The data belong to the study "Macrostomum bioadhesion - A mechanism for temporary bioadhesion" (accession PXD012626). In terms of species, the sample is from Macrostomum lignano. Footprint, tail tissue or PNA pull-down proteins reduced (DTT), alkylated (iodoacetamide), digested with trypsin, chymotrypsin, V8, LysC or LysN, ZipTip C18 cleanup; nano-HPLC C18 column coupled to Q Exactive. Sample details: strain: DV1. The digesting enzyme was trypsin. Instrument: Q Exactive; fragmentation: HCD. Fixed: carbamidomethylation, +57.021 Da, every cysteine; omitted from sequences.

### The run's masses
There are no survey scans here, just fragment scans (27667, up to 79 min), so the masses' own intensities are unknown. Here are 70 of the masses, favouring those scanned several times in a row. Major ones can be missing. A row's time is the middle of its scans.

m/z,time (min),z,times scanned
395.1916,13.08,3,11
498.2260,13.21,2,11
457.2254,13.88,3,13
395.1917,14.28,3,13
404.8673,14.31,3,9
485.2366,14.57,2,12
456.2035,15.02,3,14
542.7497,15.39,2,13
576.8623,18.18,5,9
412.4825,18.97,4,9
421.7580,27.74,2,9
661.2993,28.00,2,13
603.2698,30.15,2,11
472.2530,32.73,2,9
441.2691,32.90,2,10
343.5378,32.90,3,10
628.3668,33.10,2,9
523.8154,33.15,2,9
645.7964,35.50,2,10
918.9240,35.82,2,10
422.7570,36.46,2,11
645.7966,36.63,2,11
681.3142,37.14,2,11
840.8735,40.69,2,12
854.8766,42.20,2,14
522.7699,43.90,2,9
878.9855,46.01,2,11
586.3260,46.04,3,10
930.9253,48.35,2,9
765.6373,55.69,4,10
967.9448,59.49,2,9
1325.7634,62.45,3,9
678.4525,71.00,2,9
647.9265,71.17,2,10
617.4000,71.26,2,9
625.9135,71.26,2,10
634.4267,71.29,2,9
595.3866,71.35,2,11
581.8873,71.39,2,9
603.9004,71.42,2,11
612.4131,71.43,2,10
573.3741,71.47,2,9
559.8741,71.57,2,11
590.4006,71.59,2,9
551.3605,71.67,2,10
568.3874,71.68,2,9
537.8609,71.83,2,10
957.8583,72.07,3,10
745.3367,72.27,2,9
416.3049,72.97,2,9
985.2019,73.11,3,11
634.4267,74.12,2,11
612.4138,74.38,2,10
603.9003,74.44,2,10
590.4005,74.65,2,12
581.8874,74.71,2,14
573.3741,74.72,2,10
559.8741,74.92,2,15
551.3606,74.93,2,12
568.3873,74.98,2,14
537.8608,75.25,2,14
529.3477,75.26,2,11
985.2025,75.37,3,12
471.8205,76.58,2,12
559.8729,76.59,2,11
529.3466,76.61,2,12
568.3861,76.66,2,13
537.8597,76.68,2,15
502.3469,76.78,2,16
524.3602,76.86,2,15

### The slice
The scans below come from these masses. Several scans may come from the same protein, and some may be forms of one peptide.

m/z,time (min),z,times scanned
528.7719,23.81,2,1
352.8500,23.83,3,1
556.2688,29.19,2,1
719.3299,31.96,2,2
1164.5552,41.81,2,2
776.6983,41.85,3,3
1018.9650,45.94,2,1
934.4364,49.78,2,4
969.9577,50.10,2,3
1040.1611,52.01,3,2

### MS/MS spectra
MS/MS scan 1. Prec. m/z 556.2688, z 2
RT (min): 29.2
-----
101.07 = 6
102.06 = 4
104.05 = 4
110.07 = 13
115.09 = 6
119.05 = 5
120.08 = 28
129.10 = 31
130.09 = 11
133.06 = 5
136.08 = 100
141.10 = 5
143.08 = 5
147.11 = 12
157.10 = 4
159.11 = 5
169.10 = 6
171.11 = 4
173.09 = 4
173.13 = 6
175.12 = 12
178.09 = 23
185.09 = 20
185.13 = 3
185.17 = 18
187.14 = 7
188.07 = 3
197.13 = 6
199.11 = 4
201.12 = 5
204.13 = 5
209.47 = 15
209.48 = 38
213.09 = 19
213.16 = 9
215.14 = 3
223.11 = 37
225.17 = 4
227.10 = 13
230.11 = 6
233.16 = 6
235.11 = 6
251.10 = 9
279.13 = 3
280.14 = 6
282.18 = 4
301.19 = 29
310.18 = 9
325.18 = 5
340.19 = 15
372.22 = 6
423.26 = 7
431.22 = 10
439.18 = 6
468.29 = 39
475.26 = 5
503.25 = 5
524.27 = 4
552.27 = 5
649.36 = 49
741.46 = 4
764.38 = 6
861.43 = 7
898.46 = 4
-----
Assignments: immonium Y (136.08), y5 (649.36), a2 (223.11), y1-H2O (129.10), int PEL (340.19), y1 (147.11), y1-NH3 (130.09), y7++ (431.22), y2 (310.18), b2 (251.10), y3 (423.26), y7 (861.43), y6 (764.38), int PDPE (439.18), y5++ (325.18), int PELY (503.25), int PDPEL (552.27), immonium E (102.06)
Sequence: YSPDPELYK, 99%
From: Calreticulin (BOX15_Mlig004264g3, A0A267FN87)

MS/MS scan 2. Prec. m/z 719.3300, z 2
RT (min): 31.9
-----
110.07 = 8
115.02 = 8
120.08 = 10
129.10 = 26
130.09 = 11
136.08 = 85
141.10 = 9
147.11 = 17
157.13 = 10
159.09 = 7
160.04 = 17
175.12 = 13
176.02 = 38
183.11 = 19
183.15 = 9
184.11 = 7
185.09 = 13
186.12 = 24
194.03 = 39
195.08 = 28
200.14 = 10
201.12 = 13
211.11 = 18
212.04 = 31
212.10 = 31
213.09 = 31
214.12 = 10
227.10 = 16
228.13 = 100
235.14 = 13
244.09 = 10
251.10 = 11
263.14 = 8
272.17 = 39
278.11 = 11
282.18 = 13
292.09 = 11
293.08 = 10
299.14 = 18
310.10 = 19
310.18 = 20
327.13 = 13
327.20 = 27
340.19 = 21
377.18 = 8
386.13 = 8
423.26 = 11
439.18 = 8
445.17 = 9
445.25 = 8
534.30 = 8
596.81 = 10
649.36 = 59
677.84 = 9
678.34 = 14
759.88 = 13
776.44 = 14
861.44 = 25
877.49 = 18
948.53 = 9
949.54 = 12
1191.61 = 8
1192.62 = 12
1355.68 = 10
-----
Relative to scan 1, the neutral mass is about 326.12 Da heavier. The peaks in common include scan 1's y1, y2, y3, y5 and y7.
Assignments: immonium Y (136.08), y5 (649.36), b2 (212.10), b2-NH3 (195.08), y1-H2O (129.10), y7 (861.44), int PEL (340.19), y2 (310.18), b3-NH3 (310.10), a3 (299.14), y1 (147.11), b3 (327.13), y3 (423.26), y1-NH3 (130.09), int PDPE (439.18), a2 (184.11)
Sequence: NPDYSPDPELYK, 99%
From: Calreticulin (BOX15_Mlig004264g3, A0A267FN87)

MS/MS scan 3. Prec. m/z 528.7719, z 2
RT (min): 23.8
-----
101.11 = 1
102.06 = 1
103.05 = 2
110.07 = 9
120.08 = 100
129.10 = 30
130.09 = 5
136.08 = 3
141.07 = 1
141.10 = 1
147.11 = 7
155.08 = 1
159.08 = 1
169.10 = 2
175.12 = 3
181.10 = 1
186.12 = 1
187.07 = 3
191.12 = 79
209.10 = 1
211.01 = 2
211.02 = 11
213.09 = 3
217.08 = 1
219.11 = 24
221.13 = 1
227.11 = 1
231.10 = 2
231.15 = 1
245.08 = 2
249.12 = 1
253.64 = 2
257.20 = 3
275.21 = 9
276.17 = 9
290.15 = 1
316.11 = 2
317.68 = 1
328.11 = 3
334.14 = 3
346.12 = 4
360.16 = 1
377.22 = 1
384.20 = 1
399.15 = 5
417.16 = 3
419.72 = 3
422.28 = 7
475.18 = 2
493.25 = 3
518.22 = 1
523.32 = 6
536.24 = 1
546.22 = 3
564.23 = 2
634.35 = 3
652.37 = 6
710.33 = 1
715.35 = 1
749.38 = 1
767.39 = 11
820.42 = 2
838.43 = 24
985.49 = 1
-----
Assignments: immonium F (120.08), a2 (191.12), y1-H2O (129.10), b2 (219.11), y7 (838.43), y6 (767.39), int FK (276.17), y2 (275.21), y3 (422.28), y1 (147.11), y5 (652.37), y4 (523.32), y1-NH3 (130.09), int DET (346.12), y8++ (493.25), int ADET (417.16), int AD (187.07), int DET-H2O (328.11), int ET-H2O (213.09), y7++ (419.72), y2-H2O (257.20), int FAD (334.14), y5-H2O (634.35), y7-H2O (820.42), int DE (245.08), int ADE (316.11), int ET (231.10), int TFK (377.22), immonium E (102.06), b3 (290.15), int AD-CO (159.08), y8 (985.49), int DE-CO (217.08), y6++ (384.20), int TF-CO (221.13), int TF (249.12), immonium K (101.11), y6-H2O (749.38), y5-H2O++ (317.68)
Sequence: AFADETFKK, 99%
From: Calreticulin (BOX15_Mlig004264g3, A0A267FN87)

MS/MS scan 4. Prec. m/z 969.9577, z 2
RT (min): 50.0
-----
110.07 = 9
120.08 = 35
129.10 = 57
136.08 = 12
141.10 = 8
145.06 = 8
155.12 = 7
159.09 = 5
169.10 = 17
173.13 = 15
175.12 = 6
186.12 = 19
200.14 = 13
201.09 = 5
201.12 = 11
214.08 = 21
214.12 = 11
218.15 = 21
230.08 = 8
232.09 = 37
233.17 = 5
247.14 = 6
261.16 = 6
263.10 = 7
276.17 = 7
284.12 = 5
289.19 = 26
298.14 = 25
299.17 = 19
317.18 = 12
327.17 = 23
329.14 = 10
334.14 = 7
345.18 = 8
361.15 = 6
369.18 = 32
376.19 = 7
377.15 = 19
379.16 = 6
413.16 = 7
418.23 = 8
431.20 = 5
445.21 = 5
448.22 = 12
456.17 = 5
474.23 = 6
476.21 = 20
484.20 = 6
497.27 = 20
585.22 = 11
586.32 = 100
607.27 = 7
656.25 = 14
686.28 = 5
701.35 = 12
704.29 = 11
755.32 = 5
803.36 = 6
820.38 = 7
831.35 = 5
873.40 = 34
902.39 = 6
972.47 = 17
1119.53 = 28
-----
Assignments: y6 (586.32), b3 (232.09), immonium F (120.08), y9 (873.40), int PAEA (369.18), y11 (1119.53), y3 (289.19), int PAE (298.14), b4-H2O (327.17), b3-H2O (214.08), y2 (218.15), int FDNV (476.21), int PAEAK (497.27), int FDN (377.15), int NV-CO (186.12), int PA (169.10), y10 (972.47), y2-H2O (200.14), y7 (701.35), a4 (317.18), int NV (214.12), y2-NH3 (201.12), b7-NH3 (704.29), int DNV (329.14), y4 (418.23), b4 (345.18), int PA-CO (141.10), int DN (230.08), b2 (145.06), b8 (820.38), int DPAE (413.16), b6 (607.27), int FD (263.10), int IFD (376.19), b8-NH3 (803.36), int VF (247.14), b5-H2O (474.23), int IF (261.16), int AE (201.09), int IF-CO (233.17), int DPA (284.12)
Sequence: SGSIFDNVFVGDDPAEAKA, 99%
From: Calreticulin (BOX15_Mlig004264g3, A0A267FN87)

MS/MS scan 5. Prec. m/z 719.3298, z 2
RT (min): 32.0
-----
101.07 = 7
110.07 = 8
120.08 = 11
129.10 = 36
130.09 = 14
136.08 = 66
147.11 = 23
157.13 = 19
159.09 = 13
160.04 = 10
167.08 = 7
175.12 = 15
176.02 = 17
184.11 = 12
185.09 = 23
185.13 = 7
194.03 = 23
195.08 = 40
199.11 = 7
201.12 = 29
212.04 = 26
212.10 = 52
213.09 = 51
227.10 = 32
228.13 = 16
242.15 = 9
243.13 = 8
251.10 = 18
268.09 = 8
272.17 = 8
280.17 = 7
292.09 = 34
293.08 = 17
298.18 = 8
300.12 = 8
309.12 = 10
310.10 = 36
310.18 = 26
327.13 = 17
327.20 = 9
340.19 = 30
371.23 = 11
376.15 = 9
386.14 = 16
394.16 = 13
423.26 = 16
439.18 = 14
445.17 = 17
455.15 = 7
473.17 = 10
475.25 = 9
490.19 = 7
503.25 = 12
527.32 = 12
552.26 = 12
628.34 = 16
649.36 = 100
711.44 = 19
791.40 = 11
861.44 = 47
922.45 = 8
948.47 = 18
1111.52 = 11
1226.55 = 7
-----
The same precursor as scan 2 and at about the same time. Shared peaks include that scan's b2, b3, y1, y2, y3, y5 and y7.
Assignments: y5 (649.36), immonium Y (136.08), b2 (212.10), int PD (213.09), y7 (861.44), b2-NH3 (195.08), y1-H2O (129.10), b3-NH3 (310.10), int PE (227.10), int PEL (340.19), y2 (310.18), int SP (185.09), y1 (147.11), y8 (948.47), int YS (251.10), b3 (327.13), y3 (423.26), int PDPE (439.18), y1-NH3 (130.09), a2 (184.11), int PELY (503.25), int PDPEL (552.26), y9 (1111.52), b3-H2O (309.12), b4-NH3 (473.17), int PDY (376.15), int SPD (300.12), int EL (243.13), b4 (490.19), y10 (1226.55), int PE-CO (199.11), int SP-H2O (167.08)
Sequence: NPDYSPDPELYK, 99%
From: Calreticulin (BOX15_Mlig004264g3, A0A267FN87)

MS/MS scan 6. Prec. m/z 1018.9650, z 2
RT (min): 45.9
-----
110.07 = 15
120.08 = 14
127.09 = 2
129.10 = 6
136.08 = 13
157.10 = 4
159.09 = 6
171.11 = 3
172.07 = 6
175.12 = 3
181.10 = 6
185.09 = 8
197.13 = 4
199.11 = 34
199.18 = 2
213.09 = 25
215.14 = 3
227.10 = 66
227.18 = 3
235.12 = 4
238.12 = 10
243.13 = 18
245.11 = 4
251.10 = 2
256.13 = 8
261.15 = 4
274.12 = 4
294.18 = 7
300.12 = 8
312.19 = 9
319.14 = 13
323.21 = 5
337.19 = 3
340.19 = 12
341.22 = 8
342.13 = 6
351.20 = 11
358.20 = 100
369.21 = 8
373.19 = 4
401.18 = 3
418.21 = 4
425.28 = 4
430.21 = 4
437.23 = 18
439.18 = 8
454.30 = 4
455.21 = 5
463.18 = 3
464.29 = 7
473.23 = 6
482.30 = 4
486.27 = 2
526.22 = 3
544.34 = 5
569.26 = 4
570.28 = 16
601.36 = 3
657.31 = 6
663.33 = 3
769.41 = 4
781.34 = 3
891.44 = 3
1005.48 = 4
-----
Assignments: y3 (358.20), b3 (437.23), y2-H2O (243.13), y5 (570.28), immonium H (110.07), immonium Y (136.08), y3-H2O (340.19), int PDPE (439.18), int SPD (300.12), y4 (473.23), immonium W (159.09), y6 (657.31), int DPE (342.13), y4-H2O (455.21), y2 (261.15), int PEIDN (569.26), b8 (1005.48), b7 (891.44), b5 (663.33), int PDYS (463.18)
Sequence: WIHPEIDNPDYSPDPEL, 99%
From: Calreticulin (BOX15_Mlig004264g3, A0A267FN87)

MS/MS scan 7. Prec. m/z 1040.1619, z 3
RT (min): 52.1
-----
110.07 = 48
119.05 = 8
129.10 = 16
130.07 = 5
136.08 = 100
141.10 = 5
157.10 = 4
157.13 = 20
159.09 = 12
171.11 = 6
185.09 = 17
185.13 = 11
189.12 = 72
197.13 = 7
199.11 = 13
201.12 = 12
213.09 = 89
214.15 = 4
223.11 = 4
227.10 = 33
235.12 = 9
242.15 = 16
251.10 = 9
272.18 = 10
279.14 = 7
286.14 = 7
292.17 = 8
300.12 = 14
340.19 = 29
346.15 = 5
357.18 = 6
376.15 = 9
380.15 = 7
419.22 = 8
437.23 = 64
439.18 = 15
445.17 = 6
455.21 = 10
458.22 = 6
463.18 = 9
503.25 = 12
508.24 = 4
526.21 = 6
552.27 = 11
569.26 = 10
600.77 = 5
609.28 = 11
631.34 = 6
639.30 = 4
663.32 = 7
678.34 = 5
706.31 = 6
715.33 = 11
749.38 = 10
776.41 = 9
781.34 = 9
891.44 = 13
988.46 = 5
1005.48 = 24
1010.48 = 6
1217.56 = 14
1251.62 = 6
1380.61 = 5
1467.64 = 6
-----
Relative to scan 6, the neutral mass is about 1081.55 Da heavier. The peaks in common include that scan's b3, b5, b7 and b8.
Assignments: immonium Y (136.08), int PD (213.09), y2 (189.12), b3 (437.23), immonium H (110.07), int PE (227.10), int PEI (340.19), b8 (1005.48), int AI-CO (157.13), int SP (185.09), y3-H2O (242.15), int PDPE (439.18), b10 (1217.56), int SPD (300.12), int PE-CO (199.11), b7 (891.44), immonium W (159.09), b8++ (503.25), int PDPEL (552.27), b10++ (609.28), int AI (185.13), int PDPELY (715.33), int PEIDN (569.26), int PEID (455.21), a2 (272.18), int YS (251.10), int HP (235.12), int PDY (376.15), b6 (776.41), int PDYS (463.18), int YK (292.17), b3-H2O (419.22), int YTD (380.15), b5 (663.32), int DIG (286.14), y2-H2O (171.11), b12 (1467.64), int PELYK (631.34), int DIGA (357.18), b11 (1380.61), b10-NH3++ (600.77), b8-NH3 (988.46), int KYTD (508.24), int SP-CO (157.10), int YS-CO (223.11)
Sequence: WIHPEIDNPDYSPDPELYKYTDIGAIG, 90%
From: Calreticulin (BOX15_Mlig004264g3, A0A267FN87)

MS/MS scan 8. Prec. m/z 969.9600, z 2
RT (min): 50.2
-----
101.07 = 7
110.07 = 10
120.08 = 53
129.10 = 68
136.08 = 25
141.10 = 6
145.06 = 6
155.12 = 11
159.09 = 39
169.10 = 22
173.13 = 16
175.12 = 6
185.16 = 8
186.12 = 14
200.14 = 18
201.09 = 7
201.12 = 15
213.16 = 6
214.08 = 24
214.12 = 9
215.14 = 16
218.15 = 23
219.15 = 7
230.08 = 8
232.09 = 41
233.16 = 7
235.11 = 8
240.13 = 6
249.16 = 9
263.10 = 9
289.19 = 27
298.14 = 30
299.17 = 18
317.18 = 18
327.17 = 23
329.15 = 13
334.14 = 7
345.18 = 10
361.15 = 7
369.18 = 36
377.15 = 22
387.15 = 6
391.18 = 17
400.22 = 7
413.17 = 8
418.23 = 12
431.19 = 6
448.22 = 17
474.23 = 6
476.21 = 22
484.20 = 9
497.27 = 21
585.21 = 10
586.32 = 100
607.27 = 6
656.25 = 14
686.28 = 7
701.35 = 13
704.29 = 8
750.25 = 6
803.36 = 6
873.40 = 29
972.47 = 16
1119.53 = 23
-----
Same precursor as scan 4 and at about the same time. Recurring here: scan 4's y2, y3, y4, y6, y7, y9, y10 and y11.
Assignments: y6 (586.32), immonium F (120.08), b3 (232.09), int PAEA (369.18), int PAE (298.14), y9 (873.40), y3 (289.19), b3-H2O (214.08), y2 (218.15), b4-H2O (327.17), y11 (1119.53), int FDNV (476.21), int PA (169.10), int FDN (377.15), int PAEAK (497.27), y2-H2O (200.14), a4 (317.18), y10 (972.47), y2-NH3 (201.12), int NV-CO (186.12), y7 (701.35), int DNV (329.15), y4 (418.23), b4 (345.18), int NV (214.12), int FD (263.10), b7-NH3 (704.29), int DPAE (413.17), int DN (230.08), int FD-CO (235.11), y4-H2O (400.22), int AE (201.09), b5-H2O (474.23), int VGDD (387.15), int PA-CO (141.10), b6 (607.27), b2 (145.06), b8-NH3 (803.36)
Sequence: SGSIFDNVFVGDDPAEAKA, 99%
From: Calreticulin (BOX15_Mlig004264g3, A0A267FN87)

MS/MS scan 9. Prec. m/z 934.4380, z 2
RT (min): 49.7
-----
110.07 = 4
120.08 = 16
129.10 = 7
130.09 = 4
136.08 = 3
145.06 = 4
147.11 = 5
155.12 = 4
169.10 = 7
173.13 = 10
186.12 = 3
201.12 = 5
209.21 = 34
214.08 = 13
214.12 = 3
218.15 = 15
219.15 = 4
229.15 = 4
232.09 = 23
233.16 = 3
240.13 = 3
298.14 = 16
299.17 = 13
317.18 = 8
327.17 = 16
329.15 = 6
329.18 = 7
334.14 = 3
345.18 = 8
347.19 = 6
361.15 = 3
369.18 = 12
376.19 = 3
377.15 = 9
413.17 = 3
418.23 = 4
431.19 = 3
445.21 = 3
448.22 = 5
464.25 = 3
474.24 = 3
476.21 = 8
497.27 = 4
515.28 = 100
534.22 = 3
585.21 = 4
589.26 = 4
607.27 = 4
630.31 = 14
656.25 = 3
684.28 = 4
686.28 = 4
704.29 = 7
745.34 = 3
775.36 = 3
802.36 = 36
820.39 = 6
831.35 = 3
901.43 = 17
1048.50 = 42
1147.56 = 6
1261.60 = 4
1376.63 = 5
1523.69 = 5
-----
Against scan 4, the neutral mass is about 71.04 Da lighter. Recurring here: that scan's b2, b3, b4, b6 and b8. Shifted by that mass: scan 4's y2 to 147.11 (y1 here), y3 to 218.15 (y2 here), y4 to 347.19 (y3 here), y6 to 515.28 (y5 here), y7 to 630.31 (y6 here).
Assignments: y5 (515.28), y10 (1048.50), y8 (802.36), b3 (232.09), y9 (901.43), int PAE (298.14), b4-H2O (327.17), immonium F (120.08), y2 (218.15), y6 (630.31), b3-H2O (214.08), int PAEA (369.18), int FDN (377.15), a4 (317.18), b4 (345.18), int FDNV (476.21), y1-H2O (129.10), y3-H2O (329.18), int PA (169.10), b7-NH3 (704.29), y3 (347.19), y11 (1147.56), b8 (820.39), int DNV (329.15), y13 (1376.63), y14 (1523.69), y2-NH3 (201.12), y1 (147.11), y5-H2O (497.27), b6 (607.27), y4 (418.23), y12 (1261.60), b6-H2O (589.26), y1-NH3 (130.09), b2 (145.06), y7 (745.34), int NV-CO (186.12), int NV (214.12), int IFD (376.19), b5-H2O (474.24), int DPAE (413.17)
Sequence: SGSIFDNVFVGDDPAEAK, 99%
From: Calreticulin (BOX15_Mlig004264g3, A0A267FN87)

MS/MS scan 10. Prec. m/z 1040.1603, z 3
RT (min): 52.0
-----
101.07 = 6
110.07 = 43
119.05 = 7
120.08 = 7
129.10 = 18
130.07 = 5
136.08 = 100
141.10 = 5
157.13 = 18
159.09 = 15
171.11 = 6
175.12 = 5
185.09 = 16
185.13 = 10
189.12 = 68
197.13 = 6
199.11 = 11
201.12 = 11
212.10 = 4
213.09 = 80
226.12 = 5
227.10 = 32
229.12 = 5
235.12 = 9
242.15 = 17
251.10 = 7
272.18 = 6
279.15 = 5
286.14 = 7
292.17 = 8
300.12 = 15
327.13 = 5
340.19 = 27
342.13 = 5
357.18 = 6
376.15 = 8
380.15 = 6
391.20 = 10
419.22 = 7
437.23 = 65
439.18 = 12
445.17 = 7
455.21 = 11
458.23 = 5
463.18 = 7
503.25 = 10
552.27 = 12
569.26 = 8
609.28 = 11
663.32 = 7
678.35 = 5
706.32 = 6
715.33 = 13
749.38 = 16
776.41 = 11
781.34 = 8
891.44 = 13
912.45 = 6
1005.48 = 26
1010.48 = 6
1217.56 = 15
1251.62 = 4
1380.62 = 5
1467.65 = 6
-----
Same precursor as scan 7 and at about the same time. Recurring here: scan 7's b7, b8, b8++, b10, b10++, b11, b12 and y2.
Assignments: immonium Y (136.08), int PD (213.09), y2 (189.12), b3 (437.23), immonium H (110.07), int PE (227.10), int PEI (340.19), b8 (1005.48), int AI-CO (157.13), y3-H2O (242.15), int SP (185.09), int SPD (300.12), immonium W (159.09), b10 (1217.56), b7 (891.44), int PDPELY (715.33), int PDPE (439.18), int PDPEL (552.27), int PEID (455.21), int ID-CO (201.12), int PE-CO (199.11), b10++ (609.28), b6 (776.41), int AI (185.13), b8++ (503.25), int HP (235.12), int PEIDN (569.26), int PDY (376.15), int YK (292.17), int DIG (286.14), int YS (251.10), int PDYS (463.18), b3-H2O (419.22), b5 (663.32), int YTD (380.15), y2-H2O (171.11), b12 (1467.65), int DIGA (357.18), a2 (272.18), int DNP (327.13), b11 (1380.62), int ID (229.12), int DPE (342.13), int NP (212.10)
Sequence: WIHPEIDNPDYSPDPELYKYTDIGAIG, 90%
From: Calreticulin (BOX15_Mlig004264g3, A0A267FN87)

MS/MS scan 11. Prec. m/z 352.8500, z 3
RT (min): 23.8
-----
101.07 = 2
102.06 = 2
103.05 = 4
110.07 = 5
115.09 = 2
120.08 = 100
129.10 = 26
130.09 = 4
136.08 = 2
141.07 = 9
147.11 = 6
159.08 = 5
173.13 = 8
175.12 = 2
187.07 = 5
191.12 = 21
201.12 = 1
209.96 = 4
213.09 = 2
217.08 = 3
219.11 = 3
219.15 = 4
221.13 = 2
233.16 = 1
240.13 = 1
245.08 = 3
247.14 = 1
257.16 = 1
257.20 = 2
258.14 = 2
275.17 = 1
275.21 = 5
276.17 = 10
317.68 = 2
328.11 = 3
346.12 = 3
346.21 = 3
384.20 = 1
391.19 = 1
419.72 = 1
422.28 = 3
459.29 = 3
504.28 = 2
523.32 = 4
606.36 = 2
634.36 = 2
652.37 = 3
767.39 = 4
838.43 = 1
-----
Same neutral mass as scan 3, at another charge and at about the same time. The peaks in common include scan 3's y2, y3, y4, y5, y6, y6++, y7 and y7++.
Assignments: immonium F (120.08), y1-H2O (129.10), a2 (191.12), int FK (276.17), y1 (147.11), y2 (275.21), int AD-CO (159.08), int AD (187.07), y1-NH3 (130.09), y6 (767.39), y4 (523.32), int DE (245.08), int DET-H2O (328.11), b2 (219.11), int DE-CO (217.08), y3 (422.28), y5 (652.37), int DET (346.12), immonium E (102.06), y5-H2O++ (317.68), y2-H2O (257.20), y5-H2O (634.36), y7 (838.43), y6++ (384.20), y7++ (419.72)
Sequence: AFADETFKK, 99%
From: Calreticulin (BOX15_Mlig004264g3, A0A267FN87)

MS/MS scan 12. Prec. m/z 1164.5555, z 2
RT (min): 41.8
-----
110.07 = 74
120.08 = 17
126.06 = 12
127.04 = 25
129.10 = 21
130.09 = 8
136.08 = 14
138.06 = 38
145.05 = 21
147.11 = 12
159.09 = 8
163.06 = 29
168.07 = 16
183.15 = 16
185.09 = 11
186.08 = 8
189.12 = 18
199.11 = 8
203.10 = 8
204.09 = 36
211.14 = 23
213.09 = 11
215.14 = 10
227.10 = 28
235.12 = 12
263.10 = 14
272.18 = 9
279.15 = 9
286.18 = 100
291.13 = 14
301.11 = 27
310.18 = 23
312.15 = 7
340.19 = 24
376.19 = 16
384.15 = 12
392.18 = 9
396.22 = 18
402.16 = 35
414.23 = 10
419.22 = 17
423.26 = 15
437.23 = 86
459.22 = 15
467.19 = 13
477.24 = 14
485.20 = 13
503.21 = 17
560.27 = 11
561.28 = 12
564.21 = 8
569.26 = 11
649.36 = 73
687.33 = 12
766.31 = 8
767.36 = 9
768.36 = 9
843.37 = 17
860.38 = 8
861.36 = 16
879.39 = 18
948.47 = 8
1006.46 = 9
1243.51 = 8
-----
Relative to scan 2, this peptide measures about 890.45 Da heavier. Recurring here: that scan's y1, y2, y3 and y5.
Assignments: b3 (437.23), immonium H (110.07), y5 (649.36), int PEI (340.19), y2 (310.18), y1-H2O (129.10), b3-H2O (419.22), y3 (423.26), immonium Y (136.08), y1 (147.11), int PEIDN (569.26), a2 (272.18), immonium W (159.09), y8 (948.47), y1-NH3 (130.09)
Sequence: WIHPEIDNPDYSPDPELYK, 75%
From: Calreticulin (BOX15_Mlig004264g3, A0A267FN87), if the peptide is right

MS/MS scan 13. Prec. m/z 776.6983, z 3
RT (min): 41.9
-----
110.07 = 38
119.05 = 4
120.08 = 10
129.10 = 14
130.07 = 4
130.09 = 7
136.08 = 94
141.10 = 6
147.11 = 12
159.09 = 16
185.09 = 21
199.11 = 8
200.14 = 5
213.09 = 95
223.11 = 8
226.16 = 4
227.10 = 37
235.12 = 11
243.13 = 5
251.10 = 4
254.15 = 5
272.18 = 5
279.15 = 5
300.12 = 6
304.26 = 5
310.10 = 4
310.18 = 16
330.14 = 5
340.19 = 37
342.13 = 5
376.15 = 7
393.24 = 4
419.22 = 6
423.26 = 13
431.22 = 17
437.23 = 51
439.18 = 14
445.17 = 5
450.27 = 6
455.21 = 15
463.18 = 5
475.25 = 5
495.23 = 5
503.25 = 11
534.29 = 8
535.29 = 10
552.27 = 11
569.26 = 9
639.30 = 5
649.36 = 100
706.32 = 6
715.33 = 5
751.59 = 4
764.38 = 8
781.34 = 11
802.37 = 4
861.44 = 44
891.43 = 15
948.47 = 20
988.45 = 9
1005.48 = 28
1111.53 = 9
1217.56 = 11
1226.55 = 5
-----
Relative to scan 6, this peptide measures about 291.16 Da heavier. Shared peaks include that scan's b3, b7 and b8. Shifted by that mass: scan 6's y3 to 649.36 (y5 here), y4 to 764.38 (y6 here), y5 to 861.44 (y7 here), y6 to 948.47 (y8 here).
Assignments: y5 (649.36), int PD (213.09), immonium Y (136.08), b3 (437.23), y7 (861.44), immonium H (110.07), int PE (227.10), int PEI (340.19), b8 (1005.48), int SP (185.09), y8 (948.47), y7++ (431.22), y2 (310.18), immonium W (159.09), b7 (891.43), int PEID (455.21), y1-H2O (129.10), int PDPE (439.18), y3 (423.26), y1 (147.11), int HP (235.12), b10 (1217.56), int PDPEL (552.27), b8++ (503.25), int PEIDN (569.26), y9 (1111.53), b8-NH3 (988.45), y4-H2O (534.29), y6 (764.38), int PE-CO (199.11), int YS-CO (223.11), int PDY (376.15), y1-NH3 (130.09), b3-H2O (419.22), int SPD (300.12), a2 (272.18), int PDYS (463.18), int EI (243.13), int PDPELY (715.33), int DPE (342.13), int YS (251.10)
Sequence: WIHPEIDNPDYSPDPELYK, 99%
From: Calreticulin (BOX15_Mlig004264g3, A0A267FN87)

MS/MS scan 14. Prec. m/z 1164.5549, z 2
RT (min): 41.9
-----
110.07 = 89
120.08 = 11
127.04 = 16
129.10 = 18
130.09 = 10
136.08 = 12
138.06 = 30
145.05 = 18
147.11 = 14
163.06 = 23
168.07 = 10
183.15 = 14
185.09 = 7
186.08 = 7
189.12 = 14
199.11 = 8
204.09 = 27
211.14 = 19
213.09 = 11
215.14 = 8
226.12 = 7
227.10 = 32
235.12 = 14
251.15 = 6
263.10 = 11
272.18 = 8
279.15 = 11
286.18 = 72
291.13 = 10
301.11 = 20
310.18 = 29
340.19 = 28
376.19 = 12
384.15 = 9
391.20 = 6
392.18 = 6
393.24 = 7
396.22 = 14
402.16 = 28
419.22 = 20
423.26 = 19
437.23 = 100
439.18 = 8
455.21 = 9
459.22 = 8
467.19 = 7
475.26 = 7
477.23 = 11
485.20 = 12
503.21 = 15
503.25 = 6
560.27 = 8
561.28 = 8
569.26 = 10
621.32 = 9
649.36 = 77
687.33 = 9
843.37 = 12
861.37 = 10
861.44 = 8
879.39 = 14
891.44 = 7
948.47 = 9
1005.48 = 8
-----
The same neutral mass as scan 13, in a different charge state and at about the same time. The peaks in common include scan 13's b7, b8, y1, y2, y3, y5, y7 and y8.
Assignments: b3 (437.23), immonium H (110.07), y5 (649.36), y2 (310.18), int PEI (340.19), b3-H2O (419.22), y3 (423.26), y1-H2O (129.10), y1 (147.11), immonium Y (136.08), int PEIDN (569.26), y1-NH3 (130.09), y8 (948.47), int PEID (455.21), a2 (272.18), int PDPE (439.18), b8 (1005.48), y7 (861.44), b7 (891.44), int PELY (503.25)
Sequence: WIHPEIDNPDYSPDPELYK, 90%
From: Calreticulin (BOX15_Mlig004264g3, A0A267FN87)

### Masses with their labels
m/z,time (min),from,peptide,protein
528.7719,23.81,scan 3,AFADETFKK,Calreticulin (A0A267FN87)
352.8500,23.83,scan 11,AFADETFKK,Calreticulin (A0A267FN87)
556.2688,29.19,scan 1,YSPDPELYK,Calreticulin (A0A267FN87)
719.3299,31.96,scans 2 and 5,NPDYSPDPELYK,Calreticulin (A0A267FN87)
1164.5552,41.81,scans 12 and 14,WIHPEIDNPDYSPDPELYK,Calreticulin (A0A267FN87)
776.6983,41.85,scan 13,WIHPEIDNPDYSPDPELYK,Calreticulin (A0A267FN87)
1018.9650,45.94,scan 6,WIHPEIDNPDYSPDPEL,Calreticulin (A0A267FN87)
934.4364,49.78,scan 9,SGSIFDNVFVGDDPAEAK,Calreticulin (A0A267FN87)
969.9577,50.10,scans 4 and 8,SGSIFDNVFVGDDPAEAKA,Calreticulin (A0A267FN87)
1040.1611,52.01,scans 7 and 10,WIHPEIDNPDYSPDPELYKYTDIGAIG,Calreticulin (A0A267FN87)

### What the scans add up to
- Scans 1, 2, 3, 4, 5, 6, 7, 8, 9, 10, 11, 13 and 14: 8 peptides of Calreticulin (BOX15_Mlig004264g3, A0A267FN87). These scans cover residues 288-314 and 322-348 of its 406 residues. Scan 12 may belong here too.